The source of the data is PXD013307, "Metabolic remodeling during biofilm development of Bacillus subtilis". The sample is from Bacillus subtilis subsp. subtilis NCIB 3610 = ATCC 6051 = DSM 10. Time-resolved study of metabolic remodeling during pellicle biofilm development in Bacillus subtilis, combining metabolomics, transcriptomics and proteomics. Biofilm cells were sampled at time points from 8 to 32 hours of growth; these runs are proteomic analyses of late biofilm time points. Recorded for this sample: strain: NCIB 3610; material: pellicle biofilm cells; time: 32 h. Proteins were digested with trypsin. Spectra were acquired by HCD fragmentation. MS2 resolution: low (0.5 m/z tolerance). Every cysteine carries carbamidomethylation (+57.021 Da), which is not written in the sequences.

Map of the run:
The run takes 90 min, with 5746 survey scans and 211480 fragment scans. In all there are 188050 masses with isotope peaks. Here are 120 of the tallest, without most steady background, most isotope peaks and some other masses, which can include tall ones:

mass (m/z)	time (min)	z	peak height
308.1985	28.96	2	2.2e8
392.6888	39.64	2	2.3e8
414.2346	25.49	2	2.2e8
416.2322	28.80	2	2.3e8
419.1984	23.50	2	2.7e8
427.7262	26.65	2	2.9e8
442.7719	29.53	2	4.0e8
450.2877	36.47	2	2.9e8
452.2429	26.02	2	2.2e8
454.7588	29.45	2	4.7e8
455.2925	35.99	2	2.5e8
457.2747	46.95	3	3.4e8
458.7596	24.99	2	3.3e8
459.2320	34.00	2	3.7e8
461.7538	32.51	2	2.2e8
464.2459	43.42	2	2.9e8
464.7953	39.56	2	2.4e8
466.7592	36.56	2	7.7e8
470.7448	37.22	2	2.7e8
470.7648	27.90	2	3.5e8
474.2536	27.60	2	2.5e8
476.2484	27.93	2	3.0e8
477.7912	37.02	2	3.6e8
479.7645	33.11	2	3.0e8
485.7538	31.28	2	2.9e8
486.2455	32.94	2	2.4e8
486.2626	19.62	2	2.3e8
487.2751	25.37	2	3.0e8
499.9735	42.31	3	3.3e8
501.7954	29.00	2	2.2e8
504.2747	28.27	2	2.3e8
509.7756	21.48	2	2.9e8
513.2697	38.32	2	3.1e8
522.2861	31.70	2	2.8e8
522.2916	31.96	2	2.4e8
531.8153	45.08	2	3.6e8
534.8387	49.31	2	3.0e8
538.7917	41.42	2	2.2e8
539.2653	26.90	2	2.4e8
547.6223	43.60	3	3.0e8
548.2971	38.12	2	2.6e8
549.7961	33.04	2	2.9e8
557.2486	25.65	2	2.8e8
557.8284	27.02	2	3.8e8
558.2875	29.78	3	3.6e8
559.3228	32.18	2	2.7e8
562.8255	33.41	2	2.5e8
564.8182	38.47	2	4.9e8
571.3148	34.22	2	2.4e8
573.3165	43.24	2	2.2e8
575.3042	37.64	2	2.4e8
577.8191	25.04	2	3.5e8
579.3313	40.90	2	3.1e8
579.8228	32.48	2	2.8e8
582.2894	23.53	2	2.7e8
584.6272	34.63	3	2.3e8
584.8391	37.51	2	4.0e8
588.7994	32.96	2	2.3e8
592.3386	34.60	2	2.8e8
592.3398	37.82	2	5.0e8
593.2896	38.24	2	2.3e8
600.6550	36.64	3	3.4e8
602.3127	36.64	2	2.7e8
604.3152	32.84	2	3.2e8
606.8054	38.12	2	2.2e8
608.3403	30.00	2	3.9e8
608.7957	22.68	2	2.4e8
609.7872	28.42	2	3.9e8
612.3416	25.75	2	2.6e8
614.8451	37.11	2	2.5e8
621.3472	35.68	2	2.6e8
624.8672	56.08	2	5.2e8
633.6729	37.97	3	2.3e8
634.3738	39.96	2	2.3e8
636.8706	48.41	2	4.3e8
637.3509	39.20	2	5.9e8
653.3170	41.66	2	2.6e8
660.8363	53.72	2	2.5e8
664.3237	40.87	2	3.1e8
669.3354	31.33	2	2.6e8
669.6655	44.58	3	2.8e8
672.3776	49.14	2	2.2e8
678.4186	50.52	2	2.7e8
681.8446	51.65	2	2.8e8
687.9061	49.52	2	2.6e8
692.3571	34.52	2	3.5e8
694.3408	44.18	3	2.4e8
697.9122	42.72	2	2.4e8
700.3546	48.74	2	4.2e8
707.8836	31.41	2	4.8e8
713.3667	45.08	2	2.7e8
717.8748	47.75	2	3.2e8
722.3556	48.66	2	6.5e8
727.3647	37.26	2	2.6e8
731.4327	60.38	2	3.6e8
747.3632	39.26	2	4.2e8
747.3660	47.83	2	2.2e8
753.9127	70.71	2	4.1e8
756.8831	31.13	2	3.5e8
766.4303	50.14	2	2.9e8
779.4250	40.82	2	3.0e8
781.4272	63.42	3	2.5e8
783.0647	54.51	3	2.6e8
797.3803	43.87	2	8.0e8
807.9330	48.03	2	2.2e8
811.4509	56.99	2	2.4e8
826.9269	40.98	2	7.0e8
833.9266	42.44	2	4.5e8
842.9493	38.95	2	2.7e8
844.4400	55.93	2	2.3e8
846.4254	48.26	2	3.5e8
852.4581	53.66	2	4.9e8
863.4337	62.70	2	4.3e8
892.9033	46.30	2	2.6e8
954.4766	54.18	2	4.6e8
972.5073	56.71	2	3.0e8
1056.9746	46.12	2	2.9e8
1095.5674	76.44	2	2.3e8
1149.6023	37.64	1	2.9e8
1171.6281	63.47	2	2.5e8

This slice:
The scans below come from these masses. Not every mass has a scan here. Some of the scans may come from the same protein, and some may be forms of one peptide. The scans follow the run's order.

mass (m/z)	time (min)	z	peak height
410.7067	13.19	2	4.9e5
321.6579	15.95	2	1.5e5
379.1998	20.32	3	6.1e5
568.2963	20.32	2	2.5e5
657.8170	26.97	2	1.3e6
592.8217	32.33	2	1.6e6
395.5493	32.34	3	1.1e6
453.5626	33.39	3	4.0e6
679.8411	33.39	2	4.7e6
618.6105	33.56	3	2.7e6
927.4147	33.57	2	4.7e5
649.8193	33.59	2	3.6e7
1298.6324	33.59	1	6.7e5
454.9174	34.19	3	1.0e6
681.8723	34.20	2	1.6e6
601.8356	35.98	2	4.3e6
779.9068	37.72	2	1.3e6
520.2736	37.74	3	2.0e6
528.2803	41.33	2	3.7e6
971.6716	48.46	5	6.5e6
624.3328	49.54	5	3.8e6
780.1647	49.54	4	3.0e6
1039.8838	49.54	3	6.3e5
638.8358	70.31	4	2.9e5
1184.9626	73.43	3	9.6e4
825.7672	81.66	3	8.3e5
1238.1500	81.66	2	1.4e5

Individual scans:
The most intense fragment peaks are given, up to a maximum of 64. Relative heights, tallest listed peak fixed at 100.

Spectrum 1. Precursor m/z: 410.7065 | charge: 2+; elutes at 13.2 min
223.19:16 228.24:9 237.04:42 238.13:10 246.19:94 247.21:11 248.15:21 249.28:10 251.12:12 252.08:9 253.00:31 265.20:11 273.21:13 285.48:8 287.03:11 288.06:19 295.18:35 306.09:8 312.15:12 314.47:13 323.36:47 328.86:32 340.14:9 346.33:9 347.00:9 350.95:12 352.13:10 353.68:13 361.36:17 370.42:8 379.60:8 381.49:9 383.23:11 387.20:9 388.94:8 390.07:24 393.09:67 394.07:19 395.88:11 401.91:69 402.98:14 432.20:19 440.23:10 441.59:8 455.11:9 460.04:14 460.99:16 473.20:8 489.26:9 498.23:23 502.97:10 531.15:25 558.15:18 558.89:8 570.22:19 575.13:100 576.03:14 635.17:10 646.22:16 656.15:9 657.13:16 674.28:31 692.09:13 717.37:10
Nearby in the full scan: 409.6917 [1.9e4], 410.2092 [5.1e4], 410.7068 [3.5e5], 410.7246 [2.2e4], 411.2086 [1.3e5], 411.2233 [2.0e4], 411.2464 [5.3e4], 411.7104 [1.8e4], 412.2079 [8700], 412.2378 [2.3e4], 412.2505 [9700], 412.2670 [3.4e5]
Leading candidate: GGAHHDVK
Assignment confidence: 99%
From: Acetyl-coenzyme A carboxylase carboxyl transferase subunit alpha (accA, O34847)
Matched peaks:
246.19	y(2)+
323.36	b(4)+
361.36	y(3)+
401.91	precursor-H2O++
498.23	y(4)+
575.13	b(6)+
576.03	b(6)+ iso1
635.17	y(5)+
674.28	b(7)+

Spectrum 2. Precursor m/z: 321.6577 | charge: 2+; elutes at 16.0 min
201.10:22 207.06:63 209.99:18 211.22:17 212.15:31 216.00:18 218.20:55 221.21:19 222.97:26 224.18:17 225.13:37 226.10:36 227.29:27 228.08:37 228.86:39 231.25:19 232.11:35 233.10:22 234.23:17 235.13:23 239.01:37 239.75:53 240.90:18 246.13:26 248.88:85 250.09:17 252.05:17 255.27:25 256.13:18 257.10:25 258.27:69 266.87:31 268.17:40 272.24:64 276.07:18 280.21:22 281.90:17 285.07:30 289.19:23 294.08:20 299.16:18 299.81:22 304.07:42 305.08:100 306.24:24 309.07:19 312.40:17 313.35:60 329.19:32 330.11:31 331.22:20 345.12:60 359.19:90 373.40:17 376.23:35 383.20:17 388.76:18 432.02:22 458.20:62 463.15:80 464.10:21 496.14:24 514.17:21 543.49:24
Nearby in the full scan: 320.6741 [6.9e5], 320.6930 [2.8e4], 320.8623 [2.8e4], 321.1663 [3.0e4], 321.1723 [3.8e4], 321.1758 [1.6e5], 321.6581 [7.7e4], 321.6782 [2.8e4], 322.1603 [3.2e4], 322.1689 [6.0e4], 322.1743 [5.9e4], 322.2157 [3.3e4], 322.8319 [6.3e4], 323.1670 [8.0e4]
Leading candidate: not identified

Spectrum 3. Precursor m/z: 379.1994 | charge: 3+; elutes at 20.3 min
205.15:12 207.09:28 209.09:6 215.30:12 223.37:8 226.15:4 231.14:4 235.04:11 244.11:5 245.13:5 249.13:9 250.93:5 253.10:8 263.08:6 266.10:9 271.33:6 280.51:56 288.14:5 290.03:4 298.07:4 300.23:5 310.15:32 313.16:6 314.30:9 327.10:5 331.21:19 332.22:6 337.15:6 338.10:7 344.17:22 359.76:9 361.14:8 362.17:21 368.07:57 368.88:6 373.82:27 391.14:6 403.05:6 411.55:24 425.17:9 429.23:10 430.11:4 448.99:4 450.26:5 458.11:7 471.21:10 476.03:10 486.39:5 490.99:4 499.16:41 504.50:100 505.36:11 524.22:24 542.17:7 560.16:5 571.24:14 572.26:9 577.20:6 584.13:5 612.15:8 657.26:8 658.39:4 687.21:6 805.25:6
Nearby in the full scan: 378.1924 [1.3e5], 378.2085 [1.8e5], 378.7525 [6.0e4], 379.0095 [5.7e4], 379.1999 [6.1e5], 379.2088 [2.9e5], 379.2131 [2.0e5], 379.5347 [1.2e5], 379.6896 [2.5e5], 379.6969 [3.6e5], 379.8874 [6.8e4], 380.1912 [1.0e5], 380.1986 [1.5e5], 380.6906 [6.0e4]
Leading candidate: KGEFDIDRR
Assignment confidence: 99%
From: Putative cysteine desulfurase NifS (nifS, P38033)
Matched peaks:
280.51	y(4)++
331.21	y(2)+
411.55	y(6)++
429.23	y(3)-NH3+
476.03	y(7)++
504.50	y(8)++
577.20	b(5)+
805.25	b(7)+

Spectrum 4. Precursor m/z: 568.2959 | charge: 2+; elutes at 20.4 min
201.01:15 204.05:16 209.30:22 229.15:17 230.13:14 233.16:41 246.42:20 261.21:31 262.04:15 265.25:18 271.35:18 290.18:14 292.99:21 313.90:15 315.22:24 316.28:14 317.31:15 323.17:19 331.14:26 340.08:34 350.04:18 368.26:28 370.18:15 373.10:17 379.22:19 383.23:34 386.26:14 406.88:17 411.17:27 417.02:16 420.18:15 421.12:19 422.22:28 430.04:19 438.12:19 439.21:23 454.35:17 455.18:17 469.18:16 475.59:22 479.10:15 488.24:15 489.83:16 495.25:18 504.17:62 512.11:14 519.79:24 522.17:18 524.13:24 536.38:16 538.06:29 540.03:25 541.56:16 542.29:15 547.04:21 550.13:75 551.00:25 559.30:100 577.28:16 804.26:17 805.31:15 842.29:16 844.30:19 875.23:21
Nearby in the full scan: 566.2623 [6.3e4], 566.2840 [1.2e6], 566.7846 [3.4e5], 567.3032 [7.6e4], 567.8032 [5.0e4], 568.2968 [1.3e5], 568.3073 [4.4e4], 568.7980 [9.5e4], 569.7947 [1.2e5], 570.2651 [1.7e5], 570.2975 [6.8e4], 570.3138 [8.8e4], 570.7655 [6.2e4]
The same neutral mass as scan 3, in a different charge state and at about the same time. Shared peaks include that scan's b(5)+, y(2)+ and y(8)++.
Leading candidate: KGEFDIDRR
Assignment confidence: 95%
From: Putative cysteine desulfurase NifS (nifS, P38033)
Matched peaks:
315.22	b(3)+
331.14	y(2)+
504.17	y(8)++
577.28	b(5)+

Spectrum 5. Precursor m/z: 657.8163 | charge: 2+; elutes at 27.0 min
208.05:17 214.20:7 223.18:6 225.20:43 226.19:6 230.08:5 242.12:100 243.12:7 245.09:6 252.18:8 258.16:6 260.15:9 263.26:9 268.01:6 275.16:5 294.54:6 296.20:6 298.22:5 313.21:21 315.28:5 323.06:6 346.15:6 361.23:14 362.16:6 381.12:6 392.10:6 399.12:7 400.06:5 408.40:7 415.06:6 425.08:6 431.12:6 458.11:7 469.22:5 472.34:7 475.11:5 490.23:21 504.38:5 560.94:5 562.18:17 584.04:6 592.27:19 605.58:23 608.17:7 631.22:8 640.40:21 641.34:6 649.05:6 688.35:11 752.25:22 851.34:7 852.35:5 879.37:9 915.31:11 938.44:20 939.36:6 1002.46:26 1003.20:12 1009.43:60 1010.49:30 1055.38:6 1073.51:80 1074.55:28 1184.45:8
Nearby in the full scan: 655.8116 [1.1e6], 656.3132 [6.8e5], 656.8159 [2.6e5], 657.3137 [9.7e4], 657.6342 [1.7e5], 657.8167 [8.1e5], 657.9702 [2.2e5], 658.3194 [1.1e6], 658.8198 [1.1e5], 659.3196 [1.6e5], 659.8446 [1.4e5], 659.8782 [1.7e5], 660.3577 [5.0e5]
Leading candidate: LQASYM(+15.99)DETLK
Assignment confidence: 99%
From: Acetyl-coenzyme A carboxylase carboxyl transferase subunit alpha (accA, O34847)
Matched peaks:
214.20	a(2)+
225.20	b(2)-NH3+
242.12	b(2)+
260.15	y(2)+
296.20	b(3)-NH3+
313.21	b(3)+
361.23	y(3)+
472.34	y(4)-H2O+
490.23	y(4)+
592.27	y(10)-H2O++
752.25	y(6)+
915.31	y(7)+
1002.46	y(8)+
1055.38	b(9)+
1073.51	y(9)+
1074.55	y(9)+ iso1
1184.45	y(10)-NH3+

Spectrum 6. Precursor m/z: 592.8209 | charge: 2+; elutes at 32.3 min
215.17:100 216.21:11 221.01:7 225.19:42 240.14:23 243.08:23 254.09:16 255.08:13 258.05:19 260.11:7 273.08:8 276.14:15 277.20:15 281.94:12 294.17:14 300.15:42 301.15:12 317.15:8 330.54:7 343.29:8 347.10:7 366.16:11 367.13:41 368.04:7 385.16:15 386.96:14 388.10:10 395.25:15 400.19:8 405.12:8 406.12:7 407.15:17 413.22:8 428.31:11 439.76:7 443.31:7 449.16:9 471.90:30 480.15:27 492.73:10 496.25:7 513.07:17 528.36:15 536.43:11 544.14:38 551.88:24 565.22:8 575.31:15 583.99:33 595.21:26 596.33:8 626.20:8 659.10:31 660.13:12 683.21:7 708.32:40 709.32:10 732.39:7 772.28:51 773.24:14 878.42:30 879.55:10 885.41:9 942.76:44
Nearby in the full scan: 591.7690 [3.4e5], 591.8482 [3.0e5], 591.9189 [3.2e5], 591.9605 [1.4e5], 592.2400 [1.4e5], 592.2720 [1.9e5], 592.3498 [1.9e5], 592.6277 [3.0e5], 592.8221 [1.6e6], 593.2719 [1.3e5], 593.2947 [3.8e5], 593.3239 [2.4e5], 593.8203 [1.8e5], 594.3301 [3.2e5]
Leading candidate: ELGIIDHM(+15.99)IK
Assignment confidence: 99%
From: Acetyl-coenzyme A carboxylase carboxyl transferase subunit alpha (accA, O34847)
Matched peaks:
215.17	a(2)+
225.19	b(2)-H2O+
243.08	b(2)+
260.11	y(2)+
281.94	b(3)-H2O+
300.15	b(3)+
385.16	a(4)+
395.25	b(4)-H2O+
407.15	y(3)+
413.22	b(4)+
443.31	y(7)++
471.90	y(8)++
528.36	y(9)++
544.14	y(4)+
583.99	precursor-H2O++
659.10	y(5)+
660.13	y(5)+ iso1
772.28	y(6)+
773.24	y(6)+ iso1
885.41	y(7)+
942.76	y(8)+

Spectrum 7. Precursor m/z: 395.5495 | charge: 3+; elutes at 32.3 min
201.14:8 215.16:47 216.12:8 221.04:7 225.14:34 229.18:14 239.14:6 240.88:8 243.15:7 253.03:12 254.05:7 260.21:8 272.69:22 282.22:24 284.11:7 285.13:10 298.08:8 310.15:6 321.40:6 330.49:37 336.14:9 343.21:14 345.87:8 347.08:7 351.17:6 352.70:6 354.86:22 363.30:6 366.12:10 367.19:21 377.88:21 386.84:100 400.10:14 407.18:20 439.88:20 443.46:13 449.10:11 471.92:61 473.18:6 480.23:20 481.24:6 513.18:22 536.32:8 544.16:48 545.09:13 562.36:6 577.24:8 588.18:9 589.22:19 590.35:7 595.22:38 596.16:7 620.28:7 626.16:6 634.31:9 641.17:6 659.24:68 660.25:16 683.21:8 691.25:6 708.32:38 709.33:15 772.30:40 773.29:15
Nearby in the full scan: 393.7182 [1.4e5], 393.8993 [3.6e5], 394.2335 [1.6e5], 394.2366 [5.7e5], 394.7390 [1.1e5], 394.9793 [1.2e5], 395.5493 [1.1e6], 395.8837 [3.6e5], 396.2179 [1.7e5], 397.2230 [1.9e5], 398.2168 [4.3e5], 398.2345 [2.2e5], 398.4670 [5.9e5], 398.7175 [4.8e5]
Same neutral mass as scan 6, in a different charge state and at about the same time. The peaks in common include that scan's y(2)+, y(3)+, y(4)+, y(5)+, y(6)+, y(7)++ and y(8)++.
Leading candidate: ELGIIDHM(+15.99)IK
Assignment confidence: 99%
From: Acetyl-coenzyme A carboxylase carboxyl transferase subunit alpha (accA, O34847)
Matched peaks:
215.16	a(2)+
225.14	b(2)-H2O+
260.21	y(2)+
272.69	y(4)++
330.49	y(5)++
386.84	y(6)++
407.18	y(3)+
443.46	y(7)++
471.92	y(8)++
544.16	y(4)+
545.09	y(4)+ iso1
659.24	y(5)+
660.25	y(5)+ iso1
772.30	y(6)+
773.29	y(6)+ iso1

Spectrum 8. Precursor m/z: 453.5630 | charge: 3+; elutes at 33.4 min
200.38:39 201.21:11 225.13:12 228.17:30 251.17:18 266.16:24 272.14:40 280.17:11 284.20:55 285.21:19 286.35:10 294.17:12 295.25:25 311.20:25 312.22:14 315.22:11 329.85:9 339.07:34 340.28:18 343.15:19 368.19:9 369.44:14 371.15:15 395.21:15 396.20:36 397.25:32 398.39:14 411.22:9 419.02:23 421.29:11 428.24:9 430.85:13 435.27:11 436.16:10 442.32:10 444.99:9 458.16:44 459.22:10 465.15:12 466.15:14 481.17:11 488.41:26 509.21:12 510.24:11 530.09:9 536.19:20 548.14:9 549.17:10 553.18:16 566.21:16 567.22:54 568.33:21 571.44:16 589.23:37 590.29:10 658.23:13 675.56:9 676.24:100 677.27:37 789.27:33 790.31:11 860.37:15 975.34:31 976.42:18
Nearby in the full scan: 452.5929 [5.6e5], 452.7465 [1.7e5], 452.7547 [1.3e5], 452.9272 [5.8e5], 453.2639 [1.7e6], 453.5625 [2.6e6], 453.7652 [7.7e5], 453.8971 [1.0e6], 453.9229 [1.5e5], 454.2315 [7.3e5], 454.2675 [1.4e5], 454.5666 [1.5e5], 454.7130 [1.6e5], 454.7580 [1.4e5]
Leading candidate: NLGVDALSMSSHK
Assignment confidence: 99%
From: Putative cysteine desulfurase NifS (nifS, P38033)
Matched peaks:
228.17	b(2)+
266.16	y(2)-H2O+
284.20	y(2)+
295.25	y(5)++
339.07	y(6)++
371.15	y(3)+
395.21	y(7)++
430.85	y(8)++
458.16	y(4)+
459.22	y(4)+ iso1
481.17	b(5)-H2O+
488.41	y(9)++
566.21	y(11)++
589.23	y(5)+
590.29	y(5)+ iso1
676.24	y(6)+
677.27	y(6)+ iso1
789.27	y(7)+
790.31	y(7)+ iso1
860.37	y(8)+
975.34	y(9)+
976.42	y(9)+ iso1

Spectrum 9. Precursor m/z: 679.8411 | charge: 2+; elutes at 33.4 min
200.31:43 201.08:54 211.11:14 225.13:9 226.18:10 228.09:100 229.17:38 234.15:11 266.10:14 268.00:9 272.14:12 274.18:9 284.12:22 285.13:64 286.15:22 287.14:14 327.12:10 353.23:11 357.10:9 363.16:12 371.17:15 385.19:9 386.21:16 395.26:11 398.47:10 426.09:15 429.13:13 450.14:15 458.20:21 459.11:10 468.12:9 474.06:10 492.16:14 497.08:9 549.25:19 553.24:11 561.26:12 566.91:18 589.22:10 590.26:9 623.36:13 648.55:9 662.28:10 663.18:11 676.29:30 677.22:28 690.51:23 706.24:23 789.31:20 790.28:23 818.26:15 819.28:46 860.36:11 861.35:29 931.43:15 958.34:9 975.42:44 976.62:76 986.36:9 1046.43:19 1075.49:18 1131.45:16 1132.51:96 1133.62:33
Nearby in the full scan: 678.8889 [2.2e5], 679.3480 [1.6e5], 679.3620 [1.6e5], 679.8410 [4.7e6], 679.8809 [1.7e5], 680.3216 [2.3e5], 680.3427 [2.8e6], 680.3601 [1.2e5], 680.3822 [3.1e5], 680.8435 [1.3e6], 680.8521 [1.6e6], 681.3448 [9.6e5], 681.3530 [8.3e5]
The same neutral mass as scan 8, in a different charge state and at about the same time. Recurring here: that scan's y(3)+, y(4)+, y(5)+, y(6)+, y(7)+, y(7)++, y(8)+ and y(9)+.
Leading candidate: NLGVDALSMSSHK
Assignment confidence: 99%
From: Putative cysteine desulfurase NifS (nifS, P38033)
Matched peaks:
211.11	b(2)-NH3+
228.09	b(2)+
266.10	y(2)-H2O+
268.00	b(3)-NH3+
284.12	y(2)+
285.13	b(3)+
371.17	y(3)+
395.26	y(7)++
458.20	y(4)+
553.24	b(6)-NH3+
589.22	y(5)+
676.29	y(6)+
789.31	y(7)+
860.36	y(8)+
975.42	y(9)+
1075.49	b(11)+
1131.45	y(11)+

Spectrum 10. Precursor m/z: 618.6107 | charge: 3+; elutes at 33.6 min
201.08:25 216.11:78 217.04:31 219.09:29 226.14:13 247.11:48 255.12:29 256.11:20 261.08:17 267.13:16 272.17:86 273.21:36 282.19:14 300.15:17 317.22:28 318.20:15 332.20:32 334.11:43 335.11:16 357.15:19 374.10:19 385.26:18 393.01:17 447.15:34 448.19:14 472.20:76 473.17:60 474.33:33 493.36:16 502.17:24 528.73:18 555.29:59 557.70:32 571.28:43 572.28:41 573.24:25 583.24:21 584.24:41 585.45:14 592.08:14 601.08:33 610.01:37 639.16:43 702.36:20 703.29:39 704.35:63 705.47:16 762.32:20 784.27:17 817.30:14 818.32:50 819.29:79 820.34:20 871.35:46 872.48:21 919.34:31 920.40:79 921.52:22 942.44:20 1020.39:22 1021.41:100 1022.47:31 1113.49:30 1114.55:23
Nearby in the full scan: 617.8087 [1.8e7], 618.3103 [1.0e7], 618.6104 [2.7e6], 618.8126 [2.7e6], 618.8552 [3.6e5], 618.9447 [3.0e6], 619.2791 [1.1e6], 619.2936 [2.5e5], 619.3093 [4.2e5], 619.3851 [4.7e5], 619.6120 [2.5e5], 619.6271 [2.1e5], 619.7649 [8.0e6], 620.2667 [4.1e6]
Leading candidate: LSMDMYGNASSLHDAGGK
Assignment confidence: 99%
From: Putative cysteine desulfurase NifS (nifS, P38033)
Matched peaks:
201.08	b(2)+
261.08	y(3)+
332.20	y(4)+
447.15	y(5)+ or b(4)+
472.20	y(10)++
528.73	y(11)++
557.70	y(12)++
584.24	y(6)+
639.16	y(13)++
704.35	y(14)++ or b(13)++
762.32	y(15)++ or b(14)++
784.27	y(8)+
817.30	b(16)-NH3++ or b(16)-H2O++
871.35	y(9)+
872.48	y(9)+ iso1
942.44	y(10)+
1113.49	y(12)+
1114.55	y(12)+ iso1

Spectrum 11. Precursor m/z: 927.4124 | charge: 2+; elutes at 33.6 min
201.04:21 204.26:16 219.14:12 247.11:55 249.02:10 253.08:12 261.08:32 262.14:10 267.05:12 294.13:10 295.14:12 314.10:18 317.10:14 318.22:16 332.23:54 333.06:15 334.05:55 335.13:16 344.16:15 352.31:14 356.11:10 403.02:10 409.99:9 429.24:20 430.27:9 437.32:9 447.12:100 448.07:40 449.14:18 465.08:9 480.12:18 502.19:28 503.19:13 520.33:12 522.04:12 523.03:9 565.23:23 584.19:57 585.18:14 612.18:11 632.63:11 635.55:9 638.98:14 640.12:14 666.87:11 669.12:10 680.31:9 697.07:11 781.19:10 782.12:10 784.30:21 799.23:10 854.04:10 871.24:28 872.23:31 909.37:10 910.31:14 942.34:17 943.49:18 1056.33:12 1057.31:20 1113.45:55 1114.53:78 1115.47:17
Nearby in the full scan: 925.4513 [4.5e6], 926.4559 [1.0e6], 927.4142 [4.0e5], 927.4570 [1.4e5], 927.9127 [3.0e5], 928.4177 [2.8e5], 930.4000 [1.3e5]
The same neutral mass as scan 10, at another charge and at about the same time. Recurring here: scan 10's b(2)+, y(3)+, y(6)+, y(8)+, y(10)+ and y(12)+.
Leading candidate: LSMDMYGNASSLHDAGGK
Assignment confidence: 99%
From: Putative cysteine desulfurase NifS (nifS, P38033)
Matched peaks:
201.04	b(2)+
261.08	y(3)+
314.10	b(3)-H2O+ or y(4)-H2O+
332.23	y(4)+ or b(3)+
447.12	y(5)+ or b(4)+
584.19	y(6)+
585.18	y(6)+ iso1
680.31	y(7)-NH3+
784.30	y(8)+
871.24	y(9)+ or y(17)++
942.34	y(10)+
1056.33	y(11)+
1113.45	y(12)+

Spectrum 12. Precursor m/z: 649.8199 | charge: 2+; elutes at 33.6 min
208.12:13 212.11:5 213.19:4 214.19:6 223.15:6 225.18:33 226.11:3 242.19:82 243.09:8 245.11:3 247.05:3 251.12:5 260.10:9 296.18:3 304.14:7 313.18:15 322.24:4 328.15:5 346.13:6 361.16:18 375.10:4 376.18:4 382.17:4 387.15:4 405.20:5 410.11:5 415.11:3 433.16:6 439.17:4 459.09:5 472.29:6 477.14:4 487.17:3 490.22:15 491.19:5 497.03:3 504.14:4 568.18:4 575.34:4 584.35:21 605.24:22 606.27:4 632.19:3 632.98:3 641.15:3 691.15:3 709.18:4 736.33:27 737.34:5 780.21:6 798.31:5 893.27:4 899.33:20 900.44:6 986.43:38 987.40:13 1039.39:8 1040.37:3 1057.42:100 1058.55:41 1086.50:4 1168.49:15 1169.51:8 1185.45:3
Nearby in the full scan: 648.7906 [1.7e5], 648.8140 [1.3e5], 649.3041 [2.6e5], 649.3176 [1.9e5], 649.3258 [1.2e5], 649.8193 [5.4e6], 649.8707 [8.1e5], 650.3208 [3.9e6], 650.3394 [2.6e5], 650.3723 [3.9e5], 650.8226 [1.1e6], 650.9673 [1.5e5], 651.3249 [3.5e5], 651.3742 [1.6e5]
Compared with scan 5, the neutral mass is about 15.99 Da lighter. Recurring here: scan 5's b(2)+, b(3)+, y(2)+, y(3)+ and y(4)+. Shifted by that mass: scan 5's y(6)+ to 736.33, y(7)+ to 899.33, y(8)+ to 986.43, y(9)+ to 1057.42.
Leading candidate: LQASYMDETLK
Assignment confidence: 99%
From: Acetyl-coenzyme A carboxylase carboxyl transferase subunit alpha (accA, O34847)
Matched peaks:
214.19	a(2)+
225.18	b(2)-NH3+
242.19	b(2)+
260.10	y(2)+
296.18	b(3)-NH3+
313.18	b(3)+
361.16	y(3)+
382.17	b(4)-H2O+
472.29	y(4)-H2O+
490.22	y(4)+
491.19	y(4)+ iso1
584.35	y(10)-H2O++
605.24	y(5)+
606.27	y(5)+ iso1
736.33	y(6)+
737.34	y(6)+ iso1
899.33	y(7)+
900.44	y(7)+ iso1
986.43	y(8)+
987.40	y(8)+ iso1
1057.42	y(9)+
1058.55	y(9)+ iso1
1168.49	y(10)-NH3+
1169.51	y(10)-NH3+ iso1
1185.45	y(10)+

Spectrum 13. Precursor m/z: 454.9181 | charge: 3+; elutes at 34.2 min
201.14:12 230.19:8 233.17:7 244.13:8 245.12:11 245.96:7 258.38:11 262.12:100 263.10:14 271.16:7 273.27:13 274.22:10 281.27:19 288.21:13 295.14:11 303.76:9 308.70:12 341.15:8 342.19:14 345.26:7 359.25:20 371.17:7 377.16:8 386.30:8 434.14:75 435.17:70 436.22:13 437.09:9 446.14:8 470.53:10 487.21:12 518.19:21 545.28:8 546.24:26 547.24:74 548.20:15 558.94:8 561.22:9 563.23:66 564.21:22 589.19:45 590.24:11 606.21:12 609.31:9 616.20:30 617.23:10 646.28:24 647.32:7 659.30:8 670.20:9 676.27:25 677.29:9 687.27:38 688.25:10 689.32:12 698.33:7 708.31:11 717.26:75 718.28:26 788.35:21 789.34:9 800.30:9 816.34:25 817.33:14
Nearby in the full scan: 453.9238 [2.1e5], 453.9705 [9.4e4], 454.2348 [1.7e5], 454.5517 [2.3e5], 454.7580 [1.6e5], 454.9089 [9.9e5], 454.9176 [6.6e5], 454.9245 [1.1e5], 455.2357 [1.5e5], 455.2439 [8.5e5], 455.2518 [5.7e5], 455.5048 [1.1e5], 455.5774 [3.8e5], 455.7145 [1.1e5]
Leading candidate: KTEQEALQFIR
Assignment confidence: 99%
From: Putative cysteine desulfurase NifS (nifS, P38033)
Matched peaks:
230.19	b(2)+
244.13	b(4)++
271.16	y(2)-NH3+
288.21	y(2)+
308.70	b(5)++
341.15	b(3)-H2O+
435.17	y(3)+
436.22	y(3)+ iso1
487.21	b(4)+
545.28	y(4)-H2O+
546.24	y(4)-NH3+
563.23	y(4)+
564.21	y(4)+ iso1
616.20	b(5)+
617.23	b(5)+ iso1
676.27	y(5)+
677.29	y(5)+ iso1
687.27	b(6)+
688.25	b(6)+ iso1
800.30	b(7)+

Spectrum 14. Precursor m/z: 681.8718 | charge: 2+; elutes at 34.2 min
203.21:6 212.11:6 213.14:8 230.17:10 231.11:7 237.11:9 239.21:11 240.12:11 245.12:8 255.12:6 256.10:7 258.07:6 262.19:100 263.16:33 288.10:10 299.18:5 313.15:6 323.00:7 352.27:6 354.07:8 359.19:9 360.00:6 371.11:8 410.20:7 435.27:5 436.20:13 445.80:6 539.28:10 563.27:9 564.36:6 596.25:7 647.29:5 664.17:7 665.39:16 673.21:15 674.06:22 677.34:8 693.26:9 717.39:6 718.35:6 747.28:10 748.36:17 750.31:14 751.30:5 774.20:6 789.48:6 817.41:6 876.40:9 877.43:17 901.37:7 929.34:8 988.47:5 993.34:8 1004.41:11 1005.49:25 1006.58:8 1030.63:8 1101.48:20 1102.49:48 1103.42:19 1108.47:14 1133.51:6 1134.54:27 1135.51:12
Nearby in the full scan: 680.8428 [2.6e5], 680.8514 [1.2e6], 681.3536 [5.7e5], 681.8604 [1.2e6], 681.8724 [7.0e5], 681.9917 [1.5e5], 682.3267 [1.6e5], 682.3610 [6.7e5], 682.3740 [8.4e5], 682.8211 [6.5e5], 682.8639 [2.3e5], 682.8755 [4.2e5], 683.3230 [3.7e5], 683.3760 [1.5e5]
Same neutral mass as scan 13, in a different charge state and at about the same time. Recurring here: that scan's b(2)+, y(2)+, y(3)+ and y(4)+.
Leading candidate: KTEQEALQFIR
Assignment confidence: 90%
From: Putative cysteine desulfurase NifS (nifS, P38033)
Matched peaks:
212.11	b(2)-H2O+
213.14	b(2)-NH3+
230.17	b(2)+
288.10	y(2)+
359.19	b(3)+
435.27	y(3)+
563.27	y(4)+
747.28	y(6)+
876.40	y(7)+
1004.41	y(8)+
1133.51	y(9)+

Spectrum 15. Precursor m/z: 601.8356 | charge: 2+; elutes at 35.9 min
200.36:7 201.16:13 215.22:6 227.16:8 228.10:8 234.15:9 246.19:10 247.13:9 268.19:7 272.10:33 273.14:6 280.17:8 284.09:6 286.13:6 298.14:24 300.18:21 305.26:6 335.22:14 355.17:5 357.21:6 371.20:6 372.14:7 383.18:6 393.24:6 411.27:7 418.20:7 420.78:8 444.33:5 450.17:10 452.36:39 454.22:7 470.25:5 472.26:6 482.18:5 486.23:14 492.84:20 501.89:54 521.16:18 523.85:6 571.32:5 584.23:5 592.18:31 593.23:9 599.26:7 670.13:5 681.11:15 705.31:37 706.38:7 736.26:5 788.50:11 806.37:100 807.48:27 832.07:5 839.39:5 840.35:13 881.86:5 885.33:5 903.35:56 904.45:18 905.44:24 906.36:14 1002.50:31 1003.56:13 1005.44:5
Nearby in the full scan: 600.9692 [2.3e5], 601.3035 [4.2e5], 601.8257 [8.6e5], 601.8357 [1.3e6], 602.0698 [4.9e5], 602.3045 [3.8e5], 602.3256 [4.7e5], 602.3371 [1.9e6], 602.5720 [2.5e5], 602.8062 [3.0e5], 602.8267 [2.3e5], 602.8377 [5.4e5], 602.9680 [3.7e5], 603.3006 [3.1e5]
Leading candidate: SLPVTLAADTSK
Assignment confidence: 99%
From: Putative cysteine desulfurase NifS (nifS, P38033)
Matched peaks:
201.16	b(2)+
234.15	y(2)+
280.17	b(3)-H2O+
298.14	b(3)+
335.22	y(3)+
450.17	y(4)+
470.25	a(5)+
492.84	y(10)-H2O++
501.89	y(10)++
521.16	y(5)+
592.18	y(6)+
593.23	y(6)+ iso1
705.31	y(7)+
706.38	y(7)+ iso1
806.37	y(8)+
807.48	y(8)+ iso1
905.44	y(9)+
906.36	y(9)+ iso1
1002.50	y(10)+
1003.56	y(10)+ iso1

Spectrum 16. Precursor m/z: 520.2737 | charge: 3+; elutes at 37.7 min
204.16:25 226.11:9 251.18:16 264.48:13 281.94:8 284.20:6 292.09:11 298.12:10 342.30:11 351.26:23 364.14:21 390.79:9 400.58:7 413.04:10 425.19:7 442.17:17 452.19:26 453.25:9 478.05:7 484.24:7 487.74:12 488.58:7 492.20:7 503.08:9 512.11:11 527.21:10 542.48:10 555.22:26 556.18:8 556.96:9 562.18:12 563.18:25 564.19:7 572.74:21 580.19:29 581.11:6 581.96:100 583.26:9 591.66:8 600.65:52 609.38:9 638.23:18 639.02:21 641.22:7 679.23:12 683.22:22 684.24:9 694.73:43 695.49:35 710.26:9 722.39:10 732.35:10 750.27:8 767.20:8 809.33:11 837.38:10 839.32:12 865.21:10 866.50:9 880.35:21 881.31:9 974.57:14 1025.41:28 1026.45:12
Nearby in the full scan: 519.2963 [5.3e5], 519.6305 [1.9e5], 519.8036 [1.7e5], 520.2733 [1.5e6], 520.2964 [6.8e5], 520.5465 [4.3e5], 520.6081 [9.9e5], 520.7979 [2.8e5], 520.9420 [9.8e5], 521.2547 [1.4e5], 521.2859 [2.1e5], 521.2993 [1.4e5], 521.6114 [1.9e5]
Leading candidate: GILLHCDAVQTFGK
Assignment confidence: 99%
From: Putative cysteine desulfurase NifS (nifS, P38033)
Matched peaks:
204.16	y(2)+
284.20	b(3)+
351.26	y(3)+
452.19	y(4)+
453.25	y(4)+ iso1
562.18	y(5)-H2O+
563.18	y(5)-NH3+
564.19	y(5)-NH3+ iso1
580.19	y(5)+
581.11	y(5)+ iso1
581.96	y(10)++
638.23	y(11)++
679.23	y(6)+
694.73	y(12)++
750.27	y(7)+
809.33	b(7)+
865.21	y(8)+
880.35	b(8)+
881.31	b(8)+ iso1
1025.41	y(9)+
1026.45	y(9)+ iso1

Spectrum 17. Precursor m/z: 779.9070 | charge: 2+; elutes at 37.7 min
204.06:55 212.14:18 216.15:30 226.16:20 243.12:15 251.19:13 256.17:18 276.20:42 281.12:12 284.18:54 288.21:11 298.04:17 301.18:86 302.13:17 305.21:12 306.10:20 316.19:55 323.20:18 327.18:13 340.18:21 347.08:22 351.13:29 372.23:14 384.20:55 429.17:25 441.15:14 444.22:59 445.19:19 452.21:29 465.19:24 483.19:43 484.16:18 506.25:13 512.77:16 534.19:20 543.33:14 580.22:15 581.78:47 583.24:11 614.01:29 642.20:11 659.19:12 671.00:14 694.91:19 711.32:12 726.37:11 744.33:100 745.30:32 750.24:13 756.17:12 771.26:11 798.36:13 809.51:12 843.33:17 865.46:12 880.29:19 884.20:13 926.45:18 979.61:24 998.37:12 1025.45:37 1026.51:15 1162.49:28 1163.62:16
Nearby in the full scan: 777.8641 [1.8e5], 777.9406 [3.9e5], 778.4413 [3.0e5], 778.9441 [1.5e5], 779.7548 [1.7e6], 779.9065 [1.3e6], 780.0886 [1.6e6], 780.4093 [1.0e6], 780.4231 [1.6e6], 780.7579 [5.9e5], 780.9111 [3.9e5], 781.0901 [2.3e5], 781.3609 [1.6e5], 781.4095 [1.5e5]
The same neutral mass as scan 16, in a different charge state and at about the same time. The peaks in common include scan 16's y(3)+, y(4)+, y(5)+, y(7)+, y(8)+, y(9)+, y(10)++ and y(12)++.
Leading candidate: GILLHCDAVQTFGK
Assignment confidence: 99%
From: Putative cysteine desulfurase NifS (nifS, P38033)
Matched peaks:
204.06	y(2)+
256.17	a(3)+
284.18	b(3)+
351.13	y(3)+
452.21	y(4)+
506.25	a(5)+
534.19	b(5)+
580.22	y(5)+
581.78	y(10)++
694.91	y(12)++
750.24	y(7)+
865.46	y(8)+
880.29	b(8)+
979.61	b(9)+
1025.45	y(9)+
1026.51	y(9)+ iso1
1162.49	y(10)+
1163.62	y(10)+ iso1

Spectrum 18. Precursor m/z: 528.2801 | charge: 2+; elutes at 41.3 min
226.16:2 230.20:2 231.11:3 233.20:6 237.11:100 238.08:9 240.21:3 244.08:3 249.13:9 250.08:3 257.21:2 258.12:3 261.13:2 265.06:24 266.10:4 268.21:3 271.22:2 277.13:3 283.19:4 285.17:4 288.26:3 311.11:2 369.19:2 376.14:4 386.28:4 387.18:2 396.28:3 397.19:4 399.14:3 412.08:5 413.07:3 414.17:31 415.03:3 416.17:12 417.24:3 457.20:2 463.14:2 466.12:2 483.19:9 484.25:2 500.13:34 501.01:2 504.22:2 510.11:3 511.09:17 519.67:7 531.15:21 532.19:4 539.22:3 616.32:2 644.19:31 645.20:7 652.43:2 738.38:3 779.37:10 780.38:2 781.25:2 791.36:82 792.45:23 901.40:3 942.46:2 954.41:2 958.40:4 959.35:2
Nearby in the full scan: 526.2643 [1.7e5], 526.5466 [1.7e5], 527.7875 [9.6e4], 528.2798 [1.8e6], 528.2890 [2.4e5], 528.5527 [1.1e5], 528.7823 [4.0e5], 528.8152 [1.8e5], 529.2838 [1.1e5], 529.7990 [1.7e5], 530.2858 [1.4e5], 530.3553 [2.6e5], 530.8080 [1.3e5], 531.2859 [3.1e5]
Leading candidate: TYFLDQIR
Assignment confidence: 99%
From: Putative cysteine desulfurase NifS (nifS, P38033)
Matched peaks:
237.11	a(2)+
265.06	b(2)+
288.26	y(2)+
399.14	y(3)-NH3+
412.08	b(3)+
416.17	y(3)+
417.24	y(3)+ iso1
531.15	y(4)+
532.19	y(4)+ iso1
644.19	y(5)+
645.20	y(5)+ iso1
791.36	y(6)+
792.45	y(6)+ iso1
954.41	y(7)+

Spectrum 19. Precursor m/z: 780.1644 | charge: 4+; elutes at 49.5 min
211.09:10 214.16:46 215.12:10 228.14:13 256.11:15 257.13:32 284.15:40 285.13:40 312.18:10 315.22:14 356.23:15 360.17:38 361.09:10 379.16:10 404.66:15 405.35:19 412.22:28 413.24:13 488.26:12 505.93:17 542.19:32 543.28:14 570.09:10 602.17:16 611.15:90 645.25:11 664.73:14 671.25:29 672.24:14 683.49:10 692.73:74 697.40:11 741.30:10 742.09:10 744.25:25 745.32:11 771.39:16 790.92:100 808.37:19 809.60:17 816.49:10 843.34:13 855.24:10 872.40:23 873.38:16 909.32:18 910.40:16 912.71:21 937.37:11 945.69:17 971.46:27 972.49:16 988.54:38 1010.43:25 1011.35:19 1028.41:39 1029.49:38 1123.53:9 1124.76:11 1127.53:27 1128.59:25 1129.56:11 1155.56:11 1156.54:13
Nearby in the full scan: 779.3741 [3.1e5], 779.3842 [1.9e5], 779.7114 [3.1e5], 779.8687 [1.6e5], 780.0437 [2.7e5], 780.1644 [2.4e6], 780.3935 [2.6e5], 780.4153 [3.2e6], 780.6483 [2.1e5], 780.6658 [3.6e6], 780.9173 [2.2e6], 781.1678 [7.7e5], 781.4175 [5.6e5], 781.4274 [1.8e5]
Leading candidate: GVGAVYIRPDVPWKPVYPLTTHEYGFR
Assignment confidence: 99%
From: Putative cysteine desulfurase NifS (nifS, P38033)
Matched peaks:
214.16	b(3)+
257.13	a(4)+
379.16	y(3)+
404.66	y(6)++
505.93	y(8)++ or b(10)-H2O++
542.19	y(4)+
543.28	y(4)+ iso1
671.25	y(5)+
672.24	y(5)+ iso1
808.37	y(6)+
816.49	b(8)+
909.32	y(7)+
1010.43	y(8)+
1011.35	y(8)+ iso1
1028.41	b(10)+
1123.53	y(9)+
1127.53	b(11)+
1155.56	b(21)++

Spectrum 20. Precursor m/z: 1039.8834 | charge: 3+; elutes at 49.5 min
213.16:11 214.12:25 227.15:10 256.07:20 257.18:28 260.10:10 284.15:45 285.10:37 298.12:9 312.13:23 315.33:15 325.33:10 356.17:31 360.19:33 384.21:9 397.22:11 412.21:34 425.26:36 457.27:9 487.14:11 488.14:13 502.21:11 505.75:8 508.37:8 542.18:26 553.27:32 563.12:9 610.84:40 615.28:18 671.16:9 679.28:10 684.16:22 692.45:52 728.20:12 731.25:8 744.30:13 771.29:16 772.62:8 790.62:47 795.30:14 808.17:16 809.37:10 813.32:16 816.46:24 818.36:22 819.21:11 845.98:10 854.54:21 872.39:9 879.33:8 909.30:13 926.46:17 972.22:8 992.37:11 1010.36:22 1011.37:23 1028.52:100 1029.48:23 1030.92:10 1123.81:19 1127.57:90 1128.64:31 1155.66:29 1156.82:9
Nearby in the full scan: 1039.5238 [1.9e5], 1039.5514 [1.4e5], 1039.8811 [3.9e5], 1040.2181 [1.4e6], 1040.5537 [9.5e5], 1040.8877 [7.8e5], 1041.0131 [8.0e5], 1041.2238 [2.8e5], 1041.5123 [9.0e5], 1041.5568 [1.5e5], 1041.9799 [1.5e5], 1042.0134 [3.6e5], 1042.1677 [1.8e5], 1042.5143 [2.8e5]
The same neutral mass as scan 19, in a different charge state and at about the same time. The peaks in common include that scan's b(8)+, b(10)+, b(11)+, b(21)++, y(4)+, y(5)+, y(7)+ and y(8)+.
Leading candidate: GVGAVYIRPDVPWKPVYPLTTHEYGFR
Assignment confidence: 99%
From: Putative cysteine desulfurase NifS (nifS, P38033)
Matched peaks:
214.12	b(3)+
356.17	a(5)+
384.21	b(5)+
457.27	b(9)++
505.75	y(8)++ or b(10)-H2O++
542.18	y(4)+
610.84	y(10)++
671.16	y(5)+
692.45	y(11)++
790.62	y(13)++
816.46	b(8)+
818.36	b(15)++
854.54	y(14)++
909.30	y(7)+
992.37	y(8)-H2O+
1010.36	y(8)+
1028.52	b(10)+
1029.48	b(10)+ iso1
1127.57	b(11)+
1128.64	b(11)+ iso1
1155.66	b(21)++

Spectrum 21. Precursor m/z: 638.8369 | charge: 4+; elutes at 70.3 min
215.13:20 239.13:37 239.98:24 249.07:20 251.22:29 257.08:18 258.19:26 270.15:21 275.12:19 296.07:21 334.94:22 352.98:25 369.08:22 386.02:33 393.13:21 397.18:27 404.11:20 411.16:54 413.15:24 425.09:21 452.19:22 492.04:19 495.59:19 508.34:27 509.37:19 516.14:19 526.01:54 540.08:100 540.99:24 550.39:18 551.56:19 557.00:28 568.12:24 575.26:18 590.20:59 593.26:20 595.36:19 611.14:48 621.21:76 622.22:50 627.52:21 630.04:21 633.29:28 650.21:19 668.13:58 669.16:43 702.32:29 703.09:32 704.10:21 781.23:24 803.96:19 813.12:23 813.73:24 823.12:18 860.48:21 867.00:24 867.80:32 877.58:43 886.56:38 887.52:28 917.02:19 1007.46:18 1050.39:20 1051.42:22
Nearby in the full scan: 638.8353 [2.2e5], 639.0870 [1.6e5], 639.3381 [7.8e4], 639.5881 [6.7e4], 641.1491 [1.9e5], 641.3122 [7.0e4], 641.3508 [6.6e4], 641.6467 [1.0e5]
Leading candidate: HTTAEQLEQLLHTFTVLWEQK
Assignment confidence: 99%
From: Putative cysteine desulfurase NifS (nifS, P38033)
Matched peaks:
239.13	b(2)+
257.08	y(2)-H2O+
275.12	y(2)+
393.13	b(4)-H2O+
404.11	y(3)+
411.16	b(4)+
452.19	y(7)++
526.01	y(8)++
540.08	b(5)+
540.99	b(5)+ iso1
590.20	y(4)+
650.21	b(6)-H2O+
668.13	b(6)+
703.09	y(5)+
781.23	b(7)+
867.00	b(15)-H2O++
886.56	y(14)++
1050.39	y(8)+

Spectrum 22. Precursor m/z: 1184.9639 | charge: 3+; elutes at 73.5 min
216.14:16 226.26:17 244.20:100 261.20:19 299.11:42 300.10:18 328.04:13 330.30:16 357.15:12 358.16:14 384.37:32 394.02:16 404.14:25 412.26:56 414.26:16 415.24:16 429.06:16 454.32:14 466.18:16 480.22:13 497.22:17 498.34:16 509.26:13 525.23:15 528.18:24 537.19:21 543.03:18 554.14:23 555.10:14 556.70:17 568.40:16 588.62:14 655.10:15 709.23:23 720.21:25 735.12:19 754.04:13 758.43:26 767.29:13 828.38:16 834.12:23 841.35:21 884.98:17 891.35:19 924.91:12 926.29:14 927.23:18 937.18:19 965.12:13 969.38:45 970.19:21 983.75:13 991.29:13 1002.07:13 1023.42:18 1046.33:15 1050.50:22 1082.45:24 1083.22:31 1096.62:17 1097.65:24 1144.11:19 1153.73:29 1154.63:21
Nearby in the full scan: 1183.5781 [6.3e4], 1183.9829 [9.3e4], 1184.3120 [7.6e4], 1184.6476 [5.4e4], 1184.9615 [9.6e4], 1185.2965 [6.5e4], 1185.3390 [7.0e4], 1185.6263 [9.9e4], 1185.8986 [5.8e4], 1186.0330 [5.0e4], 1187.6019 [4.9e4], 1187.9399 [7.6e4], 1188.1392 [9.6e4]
Leading candidate: IANIIGGEASGIYFTSGGTESNFLAIQSLLNGLPK
Assignment confidence: 90%
From: Putative cysteine desulfurase NifS (nifS, P38033)
Matched peaks:
244.20	y(2)+
299.11	b(3)+
357.15	y(3)+
412.26	b(4)+
414.26	y(4)+
525.23	b(5)+
528.18	y(5)+
841.35	y(8)+
926.29	b(10)+
969.38	y(9)+
970.19	y(9)+ iso1
1023.42	y(20)++
1082.45	y(10)+
1096.62	b(12)+
1144.11	b(23)++
1153.73	y(11)+
1154.63	y(11)+ iso1

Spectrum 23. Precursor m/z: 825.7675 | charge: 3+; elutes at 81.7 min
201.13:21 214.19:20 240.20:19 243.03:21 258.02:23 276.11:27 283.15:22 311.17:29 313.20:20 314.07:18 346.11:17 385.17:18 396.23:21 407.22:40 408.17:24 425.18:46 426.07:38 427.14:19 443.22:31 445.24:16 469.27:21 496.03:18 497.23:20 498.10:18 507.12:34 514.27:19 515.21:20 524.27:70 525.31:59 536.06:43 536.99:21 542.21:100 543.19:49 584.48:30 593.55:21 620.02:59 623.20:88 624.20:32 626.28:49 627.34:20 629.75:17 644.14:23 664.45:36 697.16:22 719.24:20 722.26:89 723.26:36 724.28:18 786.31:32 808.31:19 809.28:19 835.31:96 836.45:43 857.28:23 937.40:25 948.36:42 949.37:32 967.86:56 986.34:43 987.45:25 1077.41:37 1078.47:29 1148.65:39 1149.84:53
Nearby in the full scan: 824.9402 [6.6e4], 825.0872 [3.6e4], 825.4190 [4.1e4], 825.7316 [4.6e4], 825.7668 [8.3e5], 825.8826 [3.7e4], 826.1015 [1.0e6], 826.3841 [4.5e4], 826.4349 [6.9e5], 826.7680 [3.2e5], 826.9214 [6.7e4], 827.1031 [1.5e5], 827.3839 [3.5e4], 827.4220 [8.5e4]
Leading candidate: AGTVNVPGIGAFTAAAELIVSEMEK
Assignment confidence: 99%
From: Putative cysteine desulfurase NifS (nifS, P38033)
Matched peaks:
258.02	y(2)-H2O+
276.11	y(2)+
407.22	y(3)+
425.18	b(5)-H2O+
443.22	b(5)+
514.27	a(6)+
536.06	y(4)+
542.21	b(6)+
543.19	b(6)+ iso1
584.48	b(13)-H2O++
593.55	b(13)++
620.02	b(14)-H2O++
623.20	y(5)+
624.20	y(5)+ iso1
664.45	b(15)++
722.26	y(6)+
723.26	y(6)+ iso1
809.28	b(9)+
835.31	y(7)+
836.45	y(7)+ iso1
937.40	b(11)+
948.36	y(8)+
949.37	y(8)+ iso1
967.86	y(19)++
1077.41	y(9)+
1078.47	y(9)+ iso1
1148.65	y(10)+

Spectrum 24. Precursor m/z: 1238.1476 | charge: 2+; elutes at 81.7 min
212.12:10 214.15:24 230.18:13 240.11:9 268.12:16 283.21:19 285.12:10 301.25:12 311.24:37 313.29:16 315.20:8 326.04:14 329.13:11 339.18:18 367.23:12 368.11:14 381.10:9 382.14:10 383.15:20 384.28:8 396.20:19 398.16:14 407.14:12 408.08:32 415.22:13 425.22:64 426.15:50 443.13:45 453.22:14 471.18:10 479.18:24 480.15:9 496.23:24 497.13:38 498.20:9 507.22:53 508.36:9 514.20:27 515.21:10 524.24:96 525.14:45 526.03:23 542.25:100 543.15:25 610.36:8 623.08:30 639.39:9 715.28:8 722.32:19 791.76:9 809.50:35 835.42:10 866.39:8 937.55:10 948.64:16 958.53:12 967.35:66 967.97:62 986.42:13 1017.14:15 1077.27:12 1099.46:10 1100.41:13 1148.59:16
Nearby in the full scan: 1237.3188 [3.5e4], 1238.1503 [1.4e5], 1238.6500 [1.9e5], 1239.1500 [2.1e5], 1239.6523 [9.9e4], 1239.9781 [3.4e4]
The same neutral mass as scan 23, at another charge and at about the same time. Recurring here: scan 23's b(11)+, y(3)+, y(5)+, y(6)+, y(7)+, y(8)+, y(9)+ and y(10)+.
Leading candidate: AGTVNVPGIGAFTAAAELIVSEMEK
Assignment confidence: 99%
From: Putative cysteine desulfurase NifS (nifS, P38033)
Matched peaks:
212.12	b(3)-H2O+
230.18	b(3)+
301.25	a(4)+
311.24	b(4)-H2O+
329.13	b(4)+
407.14	y(3)+
415.22	a(5)+
425.22	b(5)-H2O+
443.13	b(5)+
514.20	a(6)+
524.24	b(6)-H2O+
525.14	b(6)-H2O+ iso1
542.25	b(6)+
543.15	b(6)+ iso1
623.08	y(5)+
639.39	b(7)+
722.32	y(6)+
809.50	b(9)+
835.42	y(7)+
866.39	b(10)+
937.55	b(11)+
948.64	y(8)+
967.35	y(19)++
1017.14	y(20)++
1077.27	y(9)+
1148.59	y(10)+

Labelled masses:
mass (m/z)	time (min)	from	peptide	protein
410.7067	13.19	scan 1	GGAHHDVK	accA
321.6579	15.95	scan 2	unknown	-
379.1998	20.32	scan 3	KGEFDIDRR	nifS
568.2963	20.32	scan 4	KGEFDIDRR	nifS
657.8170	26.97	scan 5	LQASYM(+15.99)DETLK	accA
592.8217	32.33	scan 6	ELGIIDHM(+15.99)IK	accA
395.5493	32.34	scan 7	ELGIIDHM(+15.99)IK	accA
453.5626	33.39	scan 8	NLGVDALSMSSHK	nifS
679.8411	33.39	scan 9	NLGVDALSMSSHK	nifS
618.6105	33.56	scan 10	LSMDMYGNASSLHDAGGK	nifS
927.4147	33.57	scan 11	LSMDMYGNASSLHDAGGK	nifS
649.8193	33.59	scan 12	LQASYMDETLK	accA
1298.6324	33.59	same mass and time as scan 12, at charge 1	LQASYMDETLK	accA
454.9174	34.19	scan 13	KTEQEALQFIR	nifS
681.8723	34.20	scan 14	KTEQEALQFIR	nifS
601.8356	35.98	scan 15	SLPVTLAADTSK	nifS
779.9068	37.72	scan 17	GILLHCDAVQTFGK	nifS
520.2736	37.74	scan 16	GILLHCDAVQTFGK	nifS
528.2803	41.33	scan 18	TYFLDQIR	nifS
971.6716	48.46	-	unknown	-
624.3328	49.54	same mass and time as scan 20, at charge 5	GVGAVYIRPDVPWKPVYPLTTHEYGFR	nifS
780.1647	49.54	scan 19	GVGAVYIRPDVPWKPVYPLTTHEYGFR	nifS
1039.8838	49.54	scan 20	GVGAVYIRPDVPWKPVYPLTTHEYGFR	nifS
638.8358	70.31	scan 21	HTTAEQLEQLLHTFTVLWEQK	nifS
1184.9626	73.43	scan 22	IANIIGGEASGIYFTSGGTESNFLAIQSLLNGLPK	nifS
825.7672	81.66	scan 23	AGTVNVPGIGAFTAAAELIVSEMEK	nifS
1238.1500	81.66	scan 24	AGTVNVPGIGAFTAAAELIVSEMEK	nifS

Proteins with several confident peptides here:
- Scans 1, 5, 6, 7 and 12: 3 peptides of Acetyl-coenzyme A carboxylase carboxyl transferase subunit alpha (accA, O34847). These scans cover residues 256-265 and 269-287 of its 325 residues.
- Scans 3, 4, 8, 9, 10, 11, 13, 14, 15, 16, 17, 18, 19, 20, 21, 22, 23 and 24: 11 peptides of Putative cysteine desulfurase NifS (nifS, P38033). These scans cover residues 23-40, 52-86, 168-181, 188-200, 206-257, 267-274, 277-288, 341-351 and 357-386 of its 395 residues.